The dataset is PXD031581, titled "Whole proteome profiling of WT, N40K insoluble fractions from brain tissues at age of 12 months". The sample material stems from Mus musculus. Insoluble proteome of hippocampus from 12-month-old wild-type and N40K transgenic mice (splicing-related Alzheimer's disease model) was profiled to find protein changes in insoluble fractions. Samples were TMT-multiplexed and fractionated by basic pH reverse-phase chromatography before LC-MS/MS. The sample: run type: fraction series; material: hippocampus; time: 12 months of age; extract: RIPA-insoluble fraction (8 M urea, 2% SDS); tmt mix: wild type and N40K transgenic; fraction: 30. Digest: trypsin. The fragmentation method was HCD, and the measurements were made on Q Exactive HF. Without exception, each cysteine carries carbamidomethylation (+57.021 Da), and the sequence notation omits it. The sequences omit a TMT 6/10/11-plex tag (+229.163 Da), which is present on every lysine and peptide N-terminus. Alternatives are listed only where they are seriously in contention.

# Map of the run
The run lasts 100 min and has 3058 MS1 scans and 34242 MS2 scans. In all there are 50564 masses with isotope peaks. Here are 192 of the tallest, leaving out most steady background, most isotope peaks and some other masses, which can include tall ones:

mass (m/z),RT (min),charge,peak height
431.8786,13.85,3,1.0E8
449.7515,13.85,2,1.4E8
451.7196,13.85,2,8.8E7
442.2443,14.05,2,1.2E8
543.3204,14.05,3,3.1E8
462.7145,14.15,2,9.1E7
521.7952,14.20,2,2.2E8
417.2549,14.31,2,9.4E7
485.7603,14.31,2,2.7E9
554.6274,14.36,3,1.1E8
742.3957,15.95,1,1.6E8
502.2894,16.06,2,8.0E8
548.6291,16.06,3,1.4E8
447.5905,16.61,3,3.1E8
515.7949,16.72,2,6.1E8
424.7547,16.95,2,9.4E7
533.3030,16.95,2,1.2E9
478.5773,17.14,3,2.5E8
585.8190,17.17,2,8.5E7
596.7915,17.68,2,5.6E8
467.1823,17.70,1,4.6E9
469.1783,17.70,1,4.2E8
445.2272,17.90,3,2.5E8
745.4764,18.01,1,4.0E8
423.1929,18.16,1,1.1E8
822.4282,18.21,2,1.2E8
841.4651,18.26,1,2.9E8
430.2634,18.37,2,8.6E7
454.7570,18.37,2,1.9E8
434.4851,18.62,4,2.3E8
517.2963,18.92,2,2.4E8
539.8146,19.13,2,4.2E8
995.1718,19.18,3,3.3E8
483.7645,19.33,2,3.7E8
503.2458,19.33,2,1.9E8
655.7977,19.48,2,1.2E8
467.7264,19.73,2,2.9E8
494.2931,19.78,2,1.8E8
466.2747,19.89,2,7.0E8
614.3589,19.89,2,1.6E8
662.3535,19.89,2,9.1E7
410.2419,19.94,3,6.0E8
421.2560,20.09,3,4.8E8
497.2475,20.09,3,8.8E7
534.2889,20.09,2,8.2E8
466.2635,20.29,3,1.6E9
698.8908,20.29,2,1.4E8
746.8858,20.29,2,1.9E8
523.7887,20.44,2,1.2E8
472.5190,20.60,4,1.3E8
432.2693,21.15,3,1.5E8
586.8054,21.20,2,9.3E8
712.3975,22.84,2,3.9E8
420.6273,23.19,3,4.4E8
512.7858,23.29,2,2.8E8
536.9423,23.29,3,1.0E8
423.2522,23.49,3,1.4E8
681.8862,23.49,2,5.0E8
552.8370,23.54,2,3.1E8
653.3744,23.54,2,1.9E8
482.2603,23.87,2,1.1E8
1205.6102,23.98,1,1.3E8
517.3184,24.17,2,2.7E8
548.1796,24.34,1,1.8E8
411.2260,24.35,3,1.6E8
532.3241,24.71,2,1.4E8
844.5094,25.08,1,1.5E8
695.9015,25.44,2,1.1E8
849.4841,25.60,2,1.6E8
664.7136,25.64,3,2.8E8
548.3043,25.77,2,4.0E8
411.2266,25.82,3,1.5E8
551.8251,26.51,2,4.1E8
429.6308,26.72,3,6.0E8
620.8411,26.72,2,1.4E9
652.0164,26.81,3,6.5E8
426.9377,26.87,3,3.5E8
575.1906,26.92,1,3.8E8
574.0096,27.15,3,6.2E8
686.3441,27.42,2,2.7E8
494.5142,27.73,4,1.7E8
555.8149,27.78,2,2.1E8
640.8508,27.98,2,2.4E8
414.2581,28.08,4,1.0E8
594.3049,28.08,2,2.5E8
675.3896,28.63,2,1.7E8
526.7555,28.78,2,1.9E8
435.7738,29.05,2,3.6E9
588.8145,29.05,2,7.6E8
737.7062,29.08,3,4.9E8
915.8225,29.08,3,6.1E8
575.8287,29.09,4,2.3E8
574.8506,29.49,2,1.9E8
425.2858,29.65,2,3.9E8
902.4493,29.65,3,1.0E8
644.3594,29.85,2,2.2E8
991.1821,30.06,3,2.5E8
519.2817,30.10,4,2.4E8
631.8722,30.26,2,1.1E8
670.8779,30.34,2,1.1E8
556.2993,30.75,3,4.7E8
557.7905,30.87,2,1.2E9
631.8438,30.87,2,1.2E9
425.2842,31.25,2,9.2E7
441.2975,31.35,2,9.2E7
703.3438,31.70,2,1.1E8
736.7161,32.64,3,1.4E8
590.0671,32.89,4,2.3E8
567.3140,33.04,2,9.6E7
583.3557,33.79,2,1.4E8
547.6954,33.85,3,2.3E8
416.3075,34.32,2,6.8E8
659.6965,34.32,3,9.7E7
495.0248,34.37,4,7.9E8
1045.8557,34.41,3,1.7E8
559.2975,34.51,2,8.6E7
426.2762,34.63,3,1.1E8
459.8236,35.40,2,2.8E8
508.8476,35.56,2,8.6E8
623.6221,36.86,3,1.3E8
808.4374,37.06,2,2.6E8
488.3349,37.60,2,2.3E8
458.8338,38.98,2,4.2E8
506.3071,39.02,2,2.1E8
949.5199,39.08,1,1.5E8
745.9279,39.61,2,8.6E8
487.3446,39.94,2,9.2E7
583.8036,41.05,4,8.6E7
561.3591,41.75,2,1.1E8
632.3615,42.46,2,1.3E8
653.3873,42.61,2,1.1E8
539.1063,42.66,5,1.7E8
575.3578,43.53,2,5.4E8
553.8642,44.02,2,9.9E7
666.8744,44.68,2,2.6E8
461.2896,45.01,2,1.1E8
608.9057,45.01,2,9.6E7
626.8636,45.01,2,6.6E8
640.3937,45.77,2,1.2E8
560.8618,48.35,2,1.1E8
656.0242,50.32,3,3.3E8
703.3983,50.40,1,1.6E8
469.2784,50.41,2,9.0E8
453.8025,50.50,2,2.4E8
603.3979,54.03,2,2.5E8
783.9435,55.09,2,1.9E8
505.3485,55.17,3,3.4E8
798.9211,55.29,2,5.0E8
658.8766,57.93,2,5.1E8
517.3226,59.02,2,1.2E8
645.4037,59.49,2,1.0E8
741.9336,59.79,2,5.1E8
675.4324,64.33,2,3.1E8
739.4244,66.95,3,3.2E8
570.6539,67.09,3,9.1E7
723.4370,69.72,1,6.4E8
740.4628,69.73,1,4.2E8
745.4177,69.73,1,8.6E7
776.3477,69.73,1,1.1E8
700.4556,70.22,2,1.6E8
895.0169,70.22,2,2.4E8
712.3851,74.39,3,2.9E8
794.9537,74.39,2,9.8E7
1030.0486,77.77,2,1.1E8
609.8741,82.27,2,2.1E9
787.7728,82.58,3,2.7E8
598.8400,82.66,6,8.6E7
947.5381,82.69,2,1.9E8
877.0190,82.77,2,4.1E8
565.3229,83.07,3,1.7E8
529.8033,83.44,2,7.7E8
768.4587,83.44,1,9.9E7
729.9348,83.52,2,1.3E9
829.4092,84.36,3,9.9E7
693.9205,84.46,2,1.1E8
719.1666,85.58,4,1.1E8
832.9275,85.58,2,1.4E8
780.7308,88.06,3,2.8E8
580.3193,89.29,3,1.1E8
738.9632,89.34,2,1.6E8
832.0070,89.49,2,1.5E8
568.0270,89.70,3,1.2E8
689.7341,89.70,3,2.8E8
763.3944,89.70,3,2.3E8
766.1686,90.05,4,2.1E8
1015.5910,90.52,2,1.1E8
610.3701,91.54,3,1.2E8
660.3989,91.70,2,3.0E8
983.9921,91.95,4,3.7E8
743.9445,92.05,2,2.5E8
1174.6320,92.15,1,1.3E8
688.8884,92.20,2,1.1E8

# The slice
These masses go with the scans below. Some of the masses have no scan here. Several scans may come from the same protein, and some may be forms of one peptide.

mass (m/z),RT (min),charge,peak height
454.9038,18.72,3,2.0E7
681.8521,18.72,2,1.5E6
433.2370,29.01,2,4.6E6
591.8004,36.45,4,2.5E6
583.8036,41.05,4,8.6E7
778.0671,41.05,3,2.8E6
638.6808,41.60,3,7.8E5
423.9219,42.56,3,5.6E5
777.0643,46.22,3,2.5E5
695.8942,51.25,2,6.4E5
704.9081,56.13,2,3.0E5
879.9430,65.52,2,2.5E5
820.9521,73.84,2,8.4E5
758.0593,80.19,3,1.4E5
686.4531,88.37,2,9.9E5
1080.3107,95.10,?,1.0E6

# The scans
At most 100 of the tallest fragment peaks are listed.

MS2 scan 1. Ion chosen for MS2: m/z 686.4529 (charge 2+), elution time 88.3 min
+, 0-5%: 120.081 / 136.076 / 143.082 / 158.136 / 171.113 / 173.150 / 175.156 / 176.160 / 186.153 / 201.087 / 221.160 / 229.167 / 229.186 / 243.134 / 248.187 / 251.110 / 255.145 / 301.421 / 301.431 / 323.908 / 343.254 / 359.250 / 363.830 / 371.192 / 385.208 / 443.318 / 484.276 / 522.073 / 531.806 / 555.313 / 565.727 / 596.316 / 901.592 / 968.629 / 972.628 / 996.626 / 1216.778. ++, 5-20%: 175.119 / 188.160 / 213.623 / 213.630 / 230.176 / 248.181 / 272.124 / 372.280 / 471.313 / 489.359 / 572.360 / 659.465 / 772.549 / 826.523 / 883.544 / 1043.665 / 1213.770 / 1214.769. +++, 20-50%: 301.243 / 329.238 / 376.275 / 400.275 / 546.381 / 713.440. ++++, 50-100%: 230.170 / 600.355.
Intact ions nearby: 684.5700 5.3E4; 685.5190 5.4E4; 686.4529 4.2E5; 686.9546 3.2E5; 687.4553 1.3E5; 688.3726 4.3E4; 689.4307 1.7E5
Matches:
#1 VAAEILGIK	very strong
From: Ras-related protein Rab-28 (Rab28, Q99KL7)
What each peak is:
ion	m/z
y1	376.275
y2	489.359
y3	546.381
y4	659.465
y5	772.549
y6	901.592
y7	972.628
y8	1043.665
b1	329.238
b2	400.275
b3	471.313
b4	600.355
b5	713.440
b6	826.523
b7	883.544
b8	996.626
y1-NH3	359.250
a1	301.243
a2	372.280
a3	443.318
a4	572.360
a8	968.629
internal AA	143.082
internal LG	171.113
internal AE	201.087
internal EI	243.134
internal AAE	272.124
internal AAEI	385.208
whole tag	230.170

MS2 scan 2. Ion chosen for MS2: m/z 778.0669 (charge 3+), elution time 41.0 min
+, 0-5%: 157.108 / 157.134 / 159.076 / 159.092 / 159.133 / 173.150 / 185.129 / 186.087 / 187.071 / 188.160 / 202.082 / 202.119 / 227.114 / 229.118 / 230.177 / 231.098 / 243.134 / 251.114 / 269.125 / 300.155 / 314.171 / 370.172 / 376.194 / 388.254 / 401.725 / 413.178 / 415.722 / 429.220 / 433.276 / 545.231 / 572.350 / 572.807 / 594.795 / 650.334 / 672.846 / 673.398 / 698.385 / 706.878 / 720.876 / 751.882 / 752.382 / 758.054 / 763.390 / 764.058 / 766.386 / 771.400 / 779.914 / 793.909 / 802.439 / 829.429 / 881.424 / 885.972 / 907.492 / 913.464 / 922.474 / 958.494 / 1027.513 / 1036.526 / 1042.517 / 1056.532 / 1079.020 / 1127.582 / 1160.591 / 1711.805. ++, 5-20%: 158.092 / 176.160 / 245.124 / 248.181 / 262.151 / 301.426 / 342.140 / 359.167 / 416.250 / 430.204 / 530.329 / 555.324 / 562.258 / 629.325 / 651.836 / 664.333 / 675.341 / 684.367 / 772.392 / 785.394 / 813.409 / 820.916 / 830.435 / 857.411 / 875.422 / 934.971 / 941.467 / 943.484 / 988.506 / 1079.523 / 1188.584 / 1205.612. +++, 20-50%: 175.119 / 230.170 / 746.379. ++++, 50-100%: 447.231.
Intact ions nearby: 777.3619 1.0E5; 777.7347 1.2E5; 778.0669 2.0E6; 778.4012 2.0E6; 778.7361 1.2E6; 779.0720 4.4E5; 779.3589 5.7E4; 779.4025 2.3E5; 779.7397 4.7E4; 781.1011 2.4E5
Matches:
#1 WREEQTERLEALDANSR	very strong
From: Clathrin light chain A (Clta, O08585)
What each peak is:
ion	m/z
y1	175.119
y2	262.151
y3	376.194
y4	447.231
y5	562.258
y6	675.341
y7	746.379
y8	875.422
y9	988.506
y10 2+	572.807
y13 2+	751.882
b1	416.250
b2	572.350
b4	830.435
b4 2+	415.722
b5	958.494
b7	1188.584
b7 2+	594.795
b8 2+	672.846
b10 2+	793.909
b11 2+	829.429
b12 2+	885.972
b13 2+	943.484
y1-H2O	157.108
y1-NH3	158.092
y2-NH3	245.124
y3-NH3	359.167
y4-H2O	429.220
y4-NH3	430.204
y5-NH3	545.231
y8-H2O	857.411
y10-NH3	1127.582
b2-NH3	555.324
b3-NH3	684.367
b4-NH3	813.409
b5-NH3	941.467
b6-NH3	1042.517
b8-NH3 2+	664.333
b9-NH3 2+	720.876
b10-NH3 2+	785.394
b11-NH3 2+	820.916
b13-NH3 2+	934.971
b15-NH3 2+	1027.513
a1	388.254
a3	673.398
a4	802.439
a7	1160.591
precursor-NH3 3+	772.392
internal AL-CO	157.134
internal DA-CO	159.076
internal AL	185.129
internal AN	186.087
internal DA	187.071
internal NS	202.082
internal LD	229.118
internal TE	231.098
internal LE	243.134
internal ALD	300.155
internal LEA	314.171
W immonium	159.092
whole tag	230.170
y13 2+ iso1	752.382

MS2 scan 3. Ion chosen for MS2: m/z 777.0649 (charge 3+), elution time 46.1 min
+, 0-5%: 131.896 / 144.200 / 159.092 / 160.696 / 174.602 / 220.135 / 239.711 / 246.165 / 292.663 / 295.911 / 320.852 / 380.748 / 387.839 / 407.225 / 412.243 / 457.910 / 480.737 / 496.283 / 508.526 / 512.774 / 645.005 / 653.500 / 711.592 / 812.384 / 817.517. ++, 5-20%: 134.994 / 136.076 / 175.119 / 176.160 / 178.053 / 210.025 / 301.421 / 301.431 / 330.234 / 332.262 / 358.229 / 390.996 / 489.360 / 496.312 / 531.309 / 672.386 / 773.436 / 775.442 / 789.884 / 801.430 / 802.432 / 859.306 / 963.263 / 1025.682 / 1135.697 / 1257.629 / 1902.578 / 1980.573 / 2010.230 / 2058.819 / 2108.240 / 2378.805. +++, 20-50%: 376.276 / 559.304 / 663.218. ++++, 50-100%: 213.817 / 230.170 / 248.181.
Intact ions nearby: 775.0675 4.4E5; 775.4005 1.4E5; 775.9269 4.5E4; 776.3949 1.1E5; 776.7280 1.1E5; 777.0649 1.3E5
Matches:
#1 QNSLEYMDQNDDRLK selected as M+2	very strong
From: Hepatic and glial cell adhesion molecule (Hepacam, Q640R3)
What each peak is:
ion	m/z
y1	376.276
y2	489.360
y4 2+	380.748
b1	358.229
b3	559.304
b4	672.386
b5	801.430
a1	330.234
a3	531.309
a5	773.436
Y immonium	136.076
whole tag	230.170
b5 iso1	802.432

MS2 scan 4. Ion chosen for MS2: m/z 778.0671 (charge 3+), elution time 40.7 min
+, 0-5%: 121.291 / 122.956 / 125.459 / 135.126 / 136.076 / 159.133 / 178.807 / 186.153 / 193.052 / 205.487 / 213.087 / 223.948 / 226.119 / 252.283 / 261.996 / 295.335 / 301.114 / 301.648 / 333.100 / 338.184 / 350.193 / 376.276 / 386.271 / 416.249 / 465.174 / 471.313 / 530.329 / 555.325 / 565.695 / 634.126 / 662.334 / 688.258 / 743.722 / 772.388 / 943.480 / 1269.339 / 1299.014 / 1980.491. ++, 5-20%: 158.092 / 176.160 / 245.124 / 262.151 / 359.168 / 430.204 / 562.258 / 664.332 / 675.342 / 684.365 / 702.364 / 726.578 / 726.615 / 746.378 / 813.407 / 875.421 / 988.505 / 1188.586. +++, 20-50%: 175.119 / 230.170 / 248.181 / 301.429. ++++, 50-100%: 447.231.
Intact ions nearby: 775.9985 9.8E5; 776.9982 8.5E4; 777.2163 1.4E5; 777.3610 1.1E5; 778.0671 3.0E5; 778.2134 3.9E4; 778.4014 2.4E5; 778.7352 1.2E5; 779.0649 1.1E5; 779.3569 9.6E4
Same precursor as scan 2 and at about the same time. Shared peaks include that scan's y1, y2, y4, y5, y6, y7, y8 and y9.
Matches:
#1 WREEQTERLEALDANSR	very strong
From: Clathrin light chain A (Clta, O08585)
What each peak is:
ion	m/z
y1	175.119
y2	262.151
y4	447.231
y5	562.258
y6	675.342
y7	746.378
y8	875.421
y9	988.505
b1	416.249
b7	1188.586
b13 2+	943.480
y1-NH3	158.092
y2-NH3	245.124
y3-NH3	359.168
y4-NH3	430.204
b2-NH3	555.325
b3-NH3	684.365
b4-NH3	813.407
b8-NH3 2+	664.332
precursor-NH3 3+	772.388
internal DAN	301.114
whole tag	230.170

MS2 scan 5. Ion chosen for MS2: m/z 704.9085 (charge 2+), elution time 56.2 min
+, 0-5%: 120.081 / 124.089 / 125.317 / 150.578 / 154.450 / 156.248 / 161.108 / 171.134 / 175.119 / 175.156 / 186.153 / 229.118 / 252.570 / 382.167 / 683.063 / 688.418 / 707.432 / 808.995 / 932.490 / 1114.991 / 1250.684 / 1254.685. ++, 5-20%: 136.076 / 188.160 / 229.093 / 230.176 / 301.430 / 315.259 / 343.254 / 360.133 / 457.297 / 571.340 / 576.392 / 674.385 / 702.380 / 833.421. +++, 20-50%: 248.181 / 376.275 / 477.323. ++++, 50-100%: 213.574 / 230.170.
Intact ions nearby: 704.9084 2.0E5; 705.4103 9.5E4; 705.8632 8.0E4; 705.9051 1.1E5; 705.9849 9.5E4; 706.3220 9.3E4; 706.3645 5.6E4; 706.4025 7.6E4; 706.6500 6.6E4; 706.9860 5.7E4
Matches:
#1 LNNMMVTK	very strong
From: Gamma-aminobutyric acid receptor subunit alpha-4 (Gabra4, Q9D6F4)
What each peak is:
ion	m/z
y1	376.275
y2	477.323
y3	576.392
y4	707.432
b1	343.254
b2	457.297
b3	571.340
b4	702.380
b5	833.421
b6	932.490
a1	315.259
a4	674.385
internal NNM	360.133
whole tag	230.170

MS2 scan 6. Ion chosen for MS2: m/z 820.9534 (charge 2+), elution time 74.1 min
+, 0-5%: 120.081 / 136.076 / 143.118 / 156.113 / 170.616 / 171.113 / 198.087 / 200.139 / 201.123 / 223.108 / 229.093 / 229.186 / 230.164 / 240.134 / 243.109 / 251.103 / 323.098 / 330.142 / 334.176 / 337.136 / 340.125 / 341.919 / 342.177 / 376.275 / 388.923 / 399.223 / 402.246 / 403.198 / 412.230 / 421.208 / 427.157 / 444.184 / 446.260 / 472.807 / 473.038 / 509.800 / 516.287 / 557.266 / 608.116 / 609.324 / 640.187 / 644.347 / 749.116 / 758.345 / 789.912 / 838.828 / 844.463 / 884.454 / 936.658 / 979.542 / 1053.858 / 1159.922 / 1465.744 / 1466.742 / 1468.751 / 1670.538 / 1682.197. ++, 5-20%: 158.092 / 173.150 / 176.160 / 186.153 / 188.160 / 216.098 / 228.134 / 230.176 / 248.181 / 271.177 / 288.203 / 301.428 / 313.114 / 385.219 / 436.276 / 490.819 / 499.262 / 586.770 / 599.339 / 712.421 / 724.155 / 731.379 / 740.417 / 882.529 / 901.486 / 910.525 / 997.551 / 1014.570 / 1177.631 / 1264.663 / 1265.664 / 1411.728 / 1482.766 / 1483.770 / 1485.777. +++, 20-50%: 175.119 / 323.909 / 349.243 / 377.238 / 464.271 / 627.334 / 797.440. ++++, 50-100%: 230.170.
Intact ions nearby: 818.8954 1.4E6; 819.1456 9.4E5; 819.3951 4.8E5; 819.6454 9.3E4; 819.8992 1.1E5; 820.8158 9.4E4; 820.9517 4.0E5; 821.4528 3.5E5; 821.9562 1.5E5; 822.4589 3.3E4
Matches:
#1 FSYIGLSQNNLR	very strong
From: Ran-binding protein 9 (Ranbp9, P69566)
What each peak is:
ion	m/z
y1	175.119
y2	288.203
y3	402.246
y4	516.287
y5	644.347
y6	731.379
y7	844.463
y8	901.486
y9	1014.570
y10	1177.631
y11	1264.663
b1	377.238
b2	464.271
b3	627.334
b4	740.417
b5	797.440
b6	910.525
b7	997.551
y1-NH3	158.092
y2-NH3	271.177
y3-NH3	385.219
y4-NH3	499.262
y8-NH3	884.454
b2-H2O	446.260
b3-H2O	609.324
b7-H2O	979.542
a1	349.243
a2	436.276
a3	599.339
a4	712.421
a6	882.529
internal IG-CO	143.118
internal IG	171.113
internal SQ-H2O	198.087
internal NL-CO	200.139
internal LS	201.123
internal SQ	216.098
internal SY-CO	223.108
internal NL	228.134
internal NN	229.093
internal QN	243.109
internal SY	251.103
internal SQN	330.142
internal YIG	334.176
internal NNL	342.177
internal SYIG	421.208
internal SQNN	444.184
F immonium	120.081
Y immonium	136.076
whole tag	230.170
y11 iso1	1265.664

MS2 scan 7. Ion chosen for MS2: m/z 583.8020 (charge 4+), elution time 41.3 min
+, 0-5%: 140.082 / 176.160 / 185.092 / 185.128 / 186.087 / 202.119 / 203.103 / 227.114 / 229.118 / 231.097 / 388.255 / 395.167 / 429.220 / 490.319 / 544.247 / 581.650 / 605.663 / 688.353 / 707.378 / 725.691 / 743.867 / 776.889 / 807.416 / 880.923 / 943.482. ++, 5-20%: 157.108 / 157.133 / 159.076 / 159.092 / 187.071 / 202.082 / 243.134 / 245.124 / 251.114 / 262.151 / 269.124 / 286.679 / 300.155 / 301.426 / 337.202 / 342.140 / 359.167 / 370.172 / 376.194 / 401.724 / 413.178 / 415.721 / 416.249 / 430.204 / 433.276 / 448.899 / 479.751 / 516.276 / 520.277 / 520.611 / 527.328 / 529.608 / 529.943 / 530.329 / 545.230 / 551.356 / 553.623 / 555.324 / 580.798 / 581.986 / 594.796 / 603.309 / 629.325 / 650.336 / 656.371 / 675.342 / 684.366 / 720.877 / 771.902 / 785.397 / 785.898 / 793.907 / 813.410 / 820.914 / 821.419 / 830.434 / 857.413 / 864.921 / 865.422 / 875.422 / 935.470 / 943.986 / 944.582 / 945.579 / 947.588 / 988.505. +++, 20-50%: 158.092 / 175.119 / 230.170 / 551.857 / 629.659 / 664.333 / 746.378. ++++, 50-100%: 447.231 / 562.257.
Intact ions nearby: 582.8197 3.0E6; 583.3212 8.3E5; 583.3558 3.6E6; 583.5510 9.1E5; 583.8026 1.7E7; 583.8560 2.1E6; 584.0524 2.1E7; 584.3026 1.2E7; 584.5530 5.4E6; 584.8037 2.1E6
Same neutral mass as scan 2, at another charge and at about the same time. Recurring here: scan 2's y2, y3, y4, y5, y6, y7, y8 and y9.
Matches:
#1 WREEQTERLEALDANSR	very strong
From: Clathrin light chain A (Clta, O08585)
What each peak is:
ion	m/z
y1	175.119
y2	262.151
y3	376.194
y4	447.231
y5	562.257
y6	675.342
y7	746.378
y8	875.422
y9	988.505
y15 2+	880.923
b1	416.249
b2 2+	286.679
b4	830.434
b4 2+	415.721
b5 2+	479.751
b7 2+	594.796
b8 3+	448.899
b10 2+	793.907
b10 3+	529.608
b13 2+	943.482
b13 3+	629.325
y1-H2O	157.108
y1-NH3	158.092
y2-NH3	245.124
y3-NH3	359.167
y4-H2O	429.220
y4-NH3	430.204
y5-H2O	544.247
y5-NH3	545.230
y8-H2O	857.413
b2-NH3	555.324
b3-NH3	684.366
b4-NH3	813.410
b8-NH3 2+	664.333
b9-NH3 2+	720.877
b10-NH3 2+	785.397
b11-NH3 2+	820.914
a1	388.255
internal AL-CO	157.133
internal DA-CO	159.076
internal AL	185.128
internal AN	186.087
internal DA	187.071
internal NS	202.082
internal TE-CO	203.103
internal LD	229.118
internal TE	231.097
internal LE	243.134
internal ALD	300.155
W immonium	159.092
whole tag	230.170
b10 3+ iso1	529.943
b13 3+ iso1	629.659
b10-NH3 2+ iso1	785.898
b11-NH3 2+ iso1	821.419

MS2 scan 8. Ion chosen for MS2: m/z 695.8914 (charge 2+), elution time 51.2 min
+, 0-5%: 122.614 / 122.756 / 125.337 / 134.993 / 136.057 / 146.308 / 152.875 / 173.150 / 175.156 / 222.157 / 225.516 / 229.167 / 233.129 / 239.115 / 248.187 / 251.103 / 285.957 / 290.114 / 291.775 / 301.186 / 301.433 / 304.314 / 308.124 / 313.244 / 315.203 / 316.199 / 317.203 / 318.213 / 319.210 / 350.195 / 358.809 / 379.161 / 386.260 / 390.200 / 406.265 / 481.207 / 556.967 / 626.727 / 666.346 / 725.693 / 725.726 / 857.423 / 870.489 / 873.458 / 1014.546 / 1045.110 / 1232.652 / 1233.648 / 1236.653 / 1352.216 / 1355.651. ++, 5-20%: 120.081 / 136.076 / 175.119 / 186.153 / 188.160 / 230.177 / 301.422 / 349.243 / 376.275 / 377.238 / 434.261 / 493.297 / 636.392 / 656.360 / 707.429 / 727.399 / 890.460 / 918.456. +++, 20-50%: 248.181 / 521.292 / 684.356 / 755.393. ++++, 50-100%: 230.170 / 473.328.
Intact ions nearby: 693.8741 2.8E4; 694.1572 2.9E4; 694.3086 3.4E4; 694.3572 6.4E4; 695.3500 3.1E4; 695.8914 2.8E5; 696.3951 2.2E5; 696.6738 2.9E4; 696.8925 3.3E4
Matches:
#1 FGSYAYPK	very strong
From: Gamma-aminobutyric acid receptor subunit alpha-4 (Gabra4, Q9D6F4) (or a close relative)
What each peak is:
ion	m/z
y1	376.275
y2	473.328
y3	636.392
y4	707.429
y5	870.489
y7	1014.546
b1	377.238
b2	434.261
b3	521.292
b4	684.356
b5	755.393
b6	918.456
b4-H2O	666.346
a1	349.243
a2	406.265
a3	493.297
a4	656.360
a5	727.399
a6	890.460
internal SY	251.103
internal GSY-H2O	290.114
internal GSY	308.124
internal GSYA	379.161
F immonium	120.081
Y immonium	136.076
whole tag	230.170

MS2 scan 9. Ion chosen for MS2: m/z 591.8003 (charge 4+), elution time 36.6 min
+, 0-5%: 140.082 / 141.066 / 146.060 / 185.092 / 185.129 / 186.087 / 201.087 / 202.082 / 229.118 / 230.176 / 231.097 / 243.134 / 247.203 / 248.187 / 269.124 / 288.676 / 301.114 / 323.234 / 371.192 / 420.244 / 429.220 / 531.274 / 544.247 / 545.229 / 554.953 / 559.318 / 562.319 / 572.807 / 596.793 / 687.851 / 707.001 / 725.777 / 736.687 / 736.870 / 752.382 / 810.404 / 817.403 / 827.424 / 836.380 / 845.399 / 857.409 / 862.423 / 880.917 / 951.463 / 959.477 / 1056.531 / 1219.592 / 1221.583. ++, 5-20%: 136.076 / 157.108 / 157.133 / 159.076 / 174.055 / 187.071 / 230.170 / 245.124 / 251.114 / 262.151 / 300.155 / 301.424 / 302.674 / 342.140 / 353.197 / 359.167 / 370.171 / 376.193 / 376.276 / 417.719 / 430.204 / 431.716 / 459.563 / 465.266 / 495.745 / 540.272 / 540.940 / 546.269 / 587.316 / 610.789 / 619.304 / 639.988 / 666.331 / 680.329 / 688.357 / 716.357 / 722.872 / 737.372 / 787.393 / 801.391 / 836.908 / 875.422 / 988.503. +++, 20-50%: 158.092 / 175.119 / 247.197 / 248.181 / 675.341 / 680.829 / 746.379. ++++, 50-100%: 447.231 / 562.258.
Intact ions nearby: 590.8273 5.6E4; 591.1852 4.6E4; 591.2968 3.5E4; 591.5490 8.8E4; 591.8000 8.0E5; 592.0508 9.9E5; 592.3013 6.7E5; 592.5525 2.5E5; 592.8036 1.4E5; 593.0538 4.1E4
Relative to scan 4, this peptide measures about 31.99 Da heavier. Recurring here: scan 4's y1, y2, y4, y5, y6, y7, y8 and y9. Moved by the same mass, divided by the ion's charge: that scan's b13 2+ to 959.477.
Matches:
#1 W[Dioxidation]REEQTERLEALDANSR	strong
From: Clathrin light chain A (Clta, O08585)
What each peak is:
ion	m/z
y1	175.119
y2	262.151
y3	376.193
y4	447.231
y5	562.258
y6	675.341
y7	746.379
y8	875.422
y9	988.503
y10 2+	572.807
y12 2+	687.851
y15 2+	880.917
b2 2+	302.674
b4	862.423
b4 2+	431.716
b5 2+	495.745
b6 2+	546.269
b7 2+	610.789
b8 3+	459.563
b10 3+	540.272
b13 2+	959.477
b13 3+	639.988
y1-H2O	157.108
y1-NH3	158.092
y2-NH3	245.124
y3-NH3	359.167
y4-H2O	429.220
y4-NH3	430.204
y5-H2O	544.247
y5-NH3	545.229
y8-H2O	857.409
b2-NH3	587.316
b3-NH3	716.357
b4-NH3	845.399
b8-NH3 2+	680.329
b9-NH3 2+	736.870
b10-NH3 2+	801.391
b11-NH3 2+	836.908
a1	420.244
internal AL-CO	157.133
internal DA-CO	159.076
internal AL	185.129
internal AN	186.087
internal DA	187.071
internal EA	201.087
internal NS	202.082
internal LD	229.118
internal TE	231.097
internal LE	243.134
internal ALD	300.155
internal DAN	301.114
internal ALDA	371.192
whole tag	230.170
b8-NH3 2+ iso1	680.829
y12 2+ iso1	688.357

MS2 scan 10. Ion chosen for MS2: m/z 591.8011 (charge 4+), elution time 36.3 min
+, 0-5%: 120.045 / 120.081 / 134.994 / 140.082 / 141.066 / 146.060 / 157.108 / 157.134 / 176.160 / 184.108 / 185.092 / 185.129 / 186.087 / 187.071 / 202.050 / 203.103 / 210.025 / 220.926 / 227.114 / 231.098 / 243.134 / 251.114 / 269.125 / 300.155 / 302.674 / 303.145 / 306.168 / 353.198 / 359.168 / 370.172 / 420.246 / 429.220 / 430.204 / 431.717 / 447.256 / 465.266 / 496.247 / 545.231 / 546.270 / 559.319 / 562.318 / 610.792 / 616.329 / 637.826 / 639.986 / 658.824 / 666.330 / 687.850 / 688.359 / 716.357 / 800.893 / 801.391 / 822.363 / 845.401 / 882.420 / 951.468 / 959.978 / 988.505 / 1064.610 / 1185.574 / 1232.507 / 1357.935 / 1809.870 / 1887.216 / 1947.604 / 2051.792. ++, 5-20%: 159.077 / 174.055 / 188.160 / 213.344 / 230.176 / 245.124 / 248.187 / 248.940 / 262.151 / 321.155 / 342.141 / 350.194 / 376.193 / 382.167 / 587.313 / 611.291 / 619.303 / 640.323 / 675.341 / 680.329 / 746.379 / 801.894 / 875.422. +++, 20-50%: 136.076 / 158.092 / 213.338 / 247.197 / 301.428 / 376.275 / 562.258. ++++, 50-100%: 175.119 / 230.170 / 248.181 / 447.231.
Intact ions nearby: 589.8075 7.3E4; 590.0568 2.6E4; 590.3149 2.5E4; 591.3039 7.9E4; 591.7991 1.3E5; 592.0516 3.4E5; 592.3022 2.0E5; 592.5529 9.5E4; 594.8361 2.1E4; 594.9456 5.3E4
Same precursor as scan 9 and at about the same time. Shared peaks include that scan's y3, y4, y5, y6, y7, y8, y9 and y12 2+.
Matches:
#1 W[Dioxidation]REEQTERLEALDANSR	strong
From: Clathrin light chain A (Clta, O08585)
What each peak is:
ion	m/z
y1	175.119
y2	262.151
y3	376.193
y4	447.231
y5	562.258
y6	675.341
y7	746.379
y8	875.422
y9	988.505
y12 2+	687.850
b2 2+	302.674
b4 2+	431.717
b6 2+	546.270
b7 2+	610.792
b13 3+	639.986
y1-H2O	157.108
y1-NH3	158.092
y2-NH3	245.124
y3-NH3	359.168
y4-H2O	429.220
y4-NH3	430.204
y5-NH3	545.231
b2-NH3	587.313
b3-NH3	716.357
b4-NH3	845.401
b8-NH3 2+	680.329
b10-H2O 2+	800.893
b10-NH3 2+	801.391
a1	420.246
internal ALD	300.155
whole tag	230.170
b7 2+ iso1	611.291
b10-NH3 2+ iso1	801.894

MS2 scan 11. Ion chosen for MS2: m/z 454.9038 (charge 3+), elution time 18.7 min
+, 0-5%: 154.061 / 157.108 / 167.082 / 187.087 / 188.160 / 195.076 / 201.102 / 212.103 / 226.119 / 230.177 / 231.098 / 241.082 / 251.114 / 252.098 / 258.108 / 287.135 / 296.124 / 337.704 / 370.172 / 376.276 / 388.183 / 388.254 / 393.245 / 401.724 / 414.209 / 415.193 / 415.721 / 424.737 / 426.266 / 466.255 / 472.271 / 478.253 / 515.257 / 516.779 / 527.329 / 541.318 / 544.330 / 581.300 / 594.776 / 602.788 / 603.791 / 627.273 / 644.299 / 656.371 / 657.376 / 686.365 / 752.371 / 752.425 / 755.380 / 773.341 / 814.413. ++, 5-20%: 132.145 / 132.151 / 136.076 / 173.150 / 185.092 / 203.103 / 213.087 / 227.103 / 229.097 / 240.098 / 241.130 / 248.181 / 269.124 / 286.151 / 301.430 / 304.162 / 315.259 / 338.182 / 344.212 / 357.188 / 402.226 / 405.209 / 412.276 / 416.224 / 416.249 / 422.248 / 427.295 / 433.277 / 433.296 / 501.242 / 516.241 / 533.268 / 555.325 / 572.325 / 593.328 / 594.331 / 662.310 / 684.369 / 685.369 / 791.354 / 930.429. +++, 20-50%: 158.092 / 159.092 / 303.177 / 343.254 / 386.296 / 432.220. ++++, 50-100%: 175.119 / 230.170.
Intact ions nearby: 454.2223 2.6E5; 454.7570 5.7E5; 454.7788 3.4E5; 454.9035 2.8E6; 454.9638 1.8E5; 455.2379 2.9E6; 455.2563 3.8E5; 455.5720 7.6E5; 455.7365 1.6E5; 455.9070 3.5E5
Compared with scan 2, this peptide measures about 969.49 Da lighter. Recurring here: that scan's b1, b4 2+ and y1.
Matches:
#1 WREEQTER	very strong
From: Clathrin light chain A (Clta, O08585)
What each peak is:
ion	m/z
y1	175.119
y2	304.162
y3	405.209
y4	533.268
y5	662.310
y6	791.354
b1	416.249
b4 2+	415.721
y1-H2O	157.108
y1-NH3	158.092
y2-H2O	286.151
y2-NH3	287.135
y3-NH3	388.183
y4-H2O	515.257
y4-NH3	516.241
y5-H2O	644.299
y6-H2O	773.341
y7-NH3	930.429
b2-NH3	555.325
b3-NH3	684.369
a1	388.254
internal REE	415.193
W immonium	159.092
whole tag	230.170

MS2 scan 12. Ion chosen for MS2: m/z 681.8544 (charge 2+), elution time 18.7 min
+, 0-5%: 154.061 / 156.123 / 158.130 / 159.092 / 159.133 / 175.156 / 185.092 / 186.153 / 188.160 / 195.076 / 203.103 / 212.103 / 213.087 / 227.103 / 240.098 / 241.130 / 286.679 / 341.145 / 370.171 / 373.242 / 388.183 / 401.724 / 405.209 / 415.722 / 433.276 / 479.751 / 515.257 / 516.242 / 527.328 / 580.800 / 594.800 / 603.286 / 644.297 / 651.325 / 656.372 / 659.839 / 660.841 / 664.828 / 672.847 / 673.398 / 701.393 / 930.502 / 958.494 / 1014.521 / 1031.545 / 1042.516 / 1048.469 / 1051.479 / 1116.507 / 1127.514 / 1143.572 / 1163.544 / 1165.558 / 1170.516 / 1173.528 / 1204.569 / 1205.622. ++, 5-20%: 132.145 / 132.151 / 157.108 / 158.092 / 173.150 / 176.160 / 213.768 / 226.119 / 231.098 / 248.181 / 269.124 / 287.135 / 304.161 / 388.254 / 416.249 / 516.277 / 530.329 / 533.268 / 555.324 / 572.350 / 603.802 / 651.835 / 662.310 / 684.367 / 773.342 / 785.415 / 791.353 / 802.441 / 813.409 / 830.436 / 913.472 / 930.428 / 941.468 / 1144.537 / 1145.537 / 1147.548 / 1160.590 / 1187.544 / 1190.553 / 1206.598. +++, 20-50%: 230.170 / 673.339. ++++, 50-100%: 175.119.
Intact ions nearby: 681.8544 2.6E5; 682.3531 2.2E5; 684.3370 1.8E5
The same neutral mass as scan 11, at another charge and at about the same time. Recurring here: scan 11's b1, b4 2+, y1, y2, y3, y4, y5 and y6.
Matches:
#1 WREEQTER	very strong
From: Clathrin light chain A (Clta, O08585)
What each peak is:
ion	m/z
y1	175.119
y2	304.161
y3	405.209
y4	533.268
y5	662.310
y6	791.353
b1	416.249
b2	572.350
b3	701.393
b4	830.436
b4 2+	415.722
b5	958.494
b5 2+	479.751
b7 2+	594.800
y1-H2O	157.108
y1-NH3	158.092
y2-NH3	287.135
y3-NH3	388.183
y4-H2O	515.257
y4-NH3	516.242
y5-H2O	644.297
y6-H2O	773.342
y7-NH3	930.428
b2-NH3	555.324
b3-NH3	684.367
b4-NH3	813.409
b5-NH3	941.468
b6-NH3	1042.516
a1	388.254
a3	673.398
a4	802.441
a5	930.502
precursor-H2O 2+	672.847
precursor-NH3 2+	673.339
internal TE-CO	203.103
internal TE-H2O	213.087
internal TE	231.098
W immonium	159.092
whole tag	230.170

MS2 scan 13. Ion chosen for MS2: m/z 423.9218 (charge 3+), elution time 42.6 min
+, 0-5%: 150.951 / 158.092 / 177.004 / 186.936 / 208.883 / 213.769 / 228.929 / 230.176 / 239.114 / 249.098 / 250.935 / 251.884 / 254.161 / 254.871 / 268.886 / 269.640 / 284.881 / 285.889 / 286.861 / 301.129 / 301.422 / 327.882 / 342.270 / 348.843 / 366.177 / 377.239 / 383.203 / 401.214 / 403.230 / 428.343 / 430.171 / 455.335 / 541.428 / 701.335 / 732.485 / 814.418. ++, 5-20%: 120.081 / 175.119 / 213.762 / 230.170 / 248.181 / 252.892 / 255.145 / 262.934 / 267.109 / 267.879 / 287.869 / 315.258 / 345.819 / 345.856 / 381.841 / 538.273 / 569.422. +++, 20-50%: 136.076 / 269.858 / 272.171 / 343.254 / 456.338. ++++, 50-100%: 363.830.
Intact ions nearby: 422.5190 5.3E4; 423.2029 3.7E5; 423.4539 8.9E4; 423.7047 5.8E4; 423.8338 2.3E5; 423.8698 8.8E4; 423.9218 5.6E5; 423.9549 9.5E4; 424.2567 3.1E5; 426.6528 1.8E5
Matches:
#1 ILLYHEPR	very strong
From: PWWP domain-containing DNA repair factor 3A (Pwwp3a, Q6DID5)
What each peak is:
ion	m/z
y1	175.119
y2	272.171
y3	401.214
y4	538.273
y4 2+	269.640
y5	701.335
y6	814.418
b1	343.254
b2	456.338
b3	569.422
b4	732.485
y1-NH3	158.092
y2-H2O	254.161
y2-NH3	255.145
y3-H2O	383.203
a1	315.258
a2	428.343
a3	541.428
internal HE-CO	239.114
internal HE-H2O	249.098
internal HE	267.109
internal YH	301.129
internal YHE	430.171
Y immonium	136.076
whole tag	230.170

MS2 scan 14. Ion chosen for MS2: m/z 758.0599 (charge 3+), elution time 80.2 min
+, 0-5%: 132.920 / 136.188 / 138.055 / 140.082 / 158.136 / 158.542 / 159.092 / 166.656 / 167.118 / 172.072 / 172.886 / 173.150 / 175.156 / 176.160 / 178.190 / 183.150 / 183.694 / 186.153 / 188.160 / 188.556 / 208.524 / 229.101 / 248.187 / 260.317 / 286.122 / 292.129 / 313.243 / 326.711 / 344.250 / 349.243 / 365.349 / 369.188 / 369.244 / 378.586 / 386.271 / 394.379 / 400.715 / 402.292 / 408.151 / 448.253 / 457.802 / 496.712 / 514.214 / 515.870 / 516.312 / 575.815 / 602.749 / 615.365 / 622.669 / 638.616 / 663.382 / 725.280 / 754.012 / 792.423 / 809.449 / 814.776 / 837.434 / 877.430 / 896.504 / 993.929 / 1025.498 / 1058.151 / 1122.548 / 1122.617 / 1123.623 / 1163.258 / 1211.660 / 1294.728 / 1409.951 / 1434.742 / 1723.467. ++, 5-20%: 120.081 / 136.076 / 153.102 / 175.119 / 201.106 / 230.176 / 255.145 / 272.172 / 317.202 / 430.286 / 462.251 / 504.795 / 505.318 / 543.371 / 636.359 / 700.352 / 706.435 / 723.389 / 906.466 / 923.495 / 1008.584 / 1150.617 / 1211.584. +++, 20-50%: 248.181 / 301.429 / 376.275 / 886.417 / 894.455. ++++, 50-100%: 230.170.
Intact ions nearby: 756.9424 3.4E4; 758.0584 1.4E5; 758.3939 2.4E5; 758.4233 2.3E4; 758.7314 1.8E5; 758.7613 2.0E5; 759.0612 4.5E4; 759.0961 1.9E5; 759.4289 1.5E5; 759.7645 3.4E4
Matches:
#1 RFFENLNPMGNSMEK	very strong
From: Son of sevenless homolog 1 (Sos1, Q62245)
What each peak is:
ion	m/z
y1	376.275
y2	505.318
y3	636.359
y4	723.389
y5	837.434
y6	894.455
y7	1025.498
y8	1122.548
b1	386.271
b4	809.449
b5	923.495
b5 2+	462.251
b7	1150.617
b7 2+	575.815
y6-NH3	877.430
b2-NH3	516.312
b3-NH3	663.382
b4-NH3	792.423
b5-NH3	906.466
internal PMG	286.122
F immonium	120.081
whole tag	230.170

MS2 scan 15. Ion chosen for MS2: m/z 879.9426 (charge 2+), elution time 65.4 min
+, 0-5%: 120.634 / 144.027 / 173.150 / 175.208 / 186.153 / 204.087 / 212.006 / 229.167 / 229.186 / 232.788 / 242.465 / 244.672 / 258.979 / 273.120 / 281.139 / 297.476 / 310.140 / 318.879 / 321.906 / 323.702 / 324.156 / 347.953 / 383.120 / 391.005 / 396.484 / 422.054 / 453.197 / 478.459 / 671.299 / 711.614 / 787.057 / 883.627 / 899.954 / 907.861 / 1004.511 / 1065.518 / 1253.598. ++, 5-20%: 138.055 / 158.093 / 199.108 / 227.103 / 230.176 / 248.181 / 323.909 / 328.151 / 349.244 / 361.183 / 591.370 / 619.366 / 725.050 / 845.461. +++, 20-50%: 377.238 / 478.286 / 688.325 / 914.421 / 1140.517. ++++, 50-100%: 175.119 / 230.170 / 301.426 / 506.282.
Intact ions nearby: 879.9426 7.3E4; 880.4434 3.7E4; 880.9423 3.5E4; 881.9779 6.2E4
Matches:
#1 FEIPEPEPTEADR	very strong
From: Son of sevenless homolog 1 (Sos1, Q62245)
What each peak is:
ion	m/z
y1	175.119
y3	361.183
y6	688.325
y8	914.421
y10	1140.517
y11	1253.598
b1	377.238
b2	506.282
b3	619.366
b5	845.461
y1-NH3	158.093
y2-NH3	273.120
y6-NH3	671.299
a1	349.244
a2	478.286
a3	591.370
internal PT	199.108
internal PE	227.103
internal EPT-H2O	310.140
internal PEP	324.156
internal EPT	328.151
internal PEPE	453.197
whole tag	230.170

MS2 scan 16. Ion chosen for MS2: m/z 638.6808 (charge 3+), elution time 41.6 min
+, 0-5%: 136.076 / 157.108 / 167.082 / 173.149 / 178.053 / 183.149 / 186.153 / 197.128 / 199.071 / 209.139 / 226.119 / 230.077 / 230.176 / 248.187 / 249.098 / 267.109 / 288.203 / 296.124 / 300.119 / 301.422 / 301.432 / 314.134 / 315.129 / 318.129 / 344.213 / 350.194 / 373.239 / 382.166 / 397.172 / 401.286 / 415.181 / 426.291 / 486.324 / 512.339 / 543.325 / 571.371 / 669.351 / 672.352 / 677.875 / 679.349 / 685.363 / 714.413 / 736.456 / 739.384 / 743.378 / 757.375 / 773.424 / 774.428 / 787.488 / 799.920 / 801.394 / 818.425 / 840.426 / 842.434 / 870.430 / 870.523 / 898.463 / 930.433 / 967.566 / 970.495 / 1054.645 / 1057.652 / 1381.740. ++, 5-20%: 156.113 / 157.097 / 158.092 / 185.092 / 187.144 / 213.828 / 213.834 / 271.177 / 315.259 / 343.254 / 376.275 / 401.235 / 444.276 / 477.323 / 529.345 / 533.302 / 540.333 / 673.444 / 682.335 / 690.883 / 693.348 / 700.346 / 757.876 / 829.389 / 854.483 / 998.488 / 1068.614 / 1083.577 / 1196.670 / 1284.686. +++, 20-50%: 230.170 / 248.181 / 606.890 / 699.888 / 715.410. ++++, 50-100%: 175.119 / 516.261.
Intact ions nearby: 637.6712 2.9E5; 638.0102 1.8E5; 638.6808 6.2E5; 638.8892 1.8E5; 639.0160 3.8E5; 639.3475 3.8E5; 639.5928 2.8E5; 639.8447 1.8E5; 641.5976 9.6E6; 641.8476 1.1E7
Matches:
#1 GGGDPSETLRGEQILR	very strong
From: Rho guanine nucleotide exchange factor 18 (Arhgef18, Q6P9R4)
What each peak is:
ion	m/z
y1	175.119
y2	288.203
y3	401.286
y4	529.345
y6	715.410
y9 2+	543.325
y12 2+	699.888
b2	344.213
b3	401.235
b4	516.261
b6	700.346
b7	829.389
b8	930.433
b12 2+	693.348
b13 2+	757.375
y1-H2O	157.108
y1-NH3	158.092
y2-NH3	271.177
y7-NH3	854.483
y8-NH3	967.566
y9-NH3	1068.614
y10-H2O	1196.670
y11-NH3	1284.686
y12-NH3	1381.740
y12-H2O 2+	690.883
b6-H2O	682.335
a3	373.239
a6	672.352
a7	801.394
internal PS-CO	157.097
internal PS-H2O	167.082
internal PS	185.092
internal GGD	230.077
internal PSE-H2O	296.124
internal DPS	300.119
internal PSE	314.134
internal GEQ	315.129
internal SET	318.129
internal PSET	415.181
whole tag	230.170
b13 2+ iso1	757.876

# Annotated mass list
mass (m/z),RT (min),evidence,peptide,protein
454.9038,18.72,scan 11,WREEQTER,Clta
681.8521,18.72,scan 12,WREEQTER,Clta
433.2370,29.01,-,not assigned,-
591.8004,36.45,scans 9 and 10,W[Dioxidation]REEQTERLEALDANSR,Clta
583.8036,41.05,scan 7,WREEQTERLEALDANSR,Clta
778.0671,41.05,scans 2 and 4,WREEQTERLEALDANSR,Clta
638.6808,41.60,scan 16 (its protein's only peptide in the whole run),GGGDPSETLRGEQILR,Arhgef18 (rests on one peptide)
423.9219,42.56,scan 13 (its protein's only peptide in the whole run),ILLYHEPR,Pwwp3a (rests on one peptide)
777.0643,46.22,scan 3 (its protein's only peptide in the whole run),QNSLEYMDQNDDRLK selected as M+2,Hepacam (rests on one peptide)
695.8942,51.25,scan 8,FGSYAYPK,Gabra4 (or a close relative)
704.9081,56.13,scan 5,LNNMMVTK,Gabra4
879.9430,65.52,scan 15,FEIPEPEPTEADR,Sos1
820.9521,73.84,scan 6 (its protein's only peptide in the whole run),FSYIGLSQNNLR,Ranbp9 (rests on one peptide)
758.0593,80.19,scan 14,RFFENLNPMGNSMEK,Sos1
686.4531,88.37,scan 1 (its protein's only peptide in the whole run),VAAEILGIK,Rab28 (rests on one peptide)
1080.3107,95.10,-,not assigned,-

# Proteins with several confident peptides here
- Scans 2, 4, 7, 9, 10, 11 and 12: 2 peptides of Clathrin light chain A (Clta, O08585). These scans cover residues 112-128 of its 235 residues.
- Scans 5 and 8: 2 peptides of Gamma-aminobutyric acid receptor subunit alpha-4 (Gabra4, Q9D6F4). These scans cover residues 119-126 and 190-197 of its 552 residues. 1 of the peptides could also come from a close relative.
- Scans 14 and 15: 2 peptides of Son of sevenless homolog 1 (Sos1, Q62245). These scans cover residues 648-660 and 989-1003 of its 1319 residues.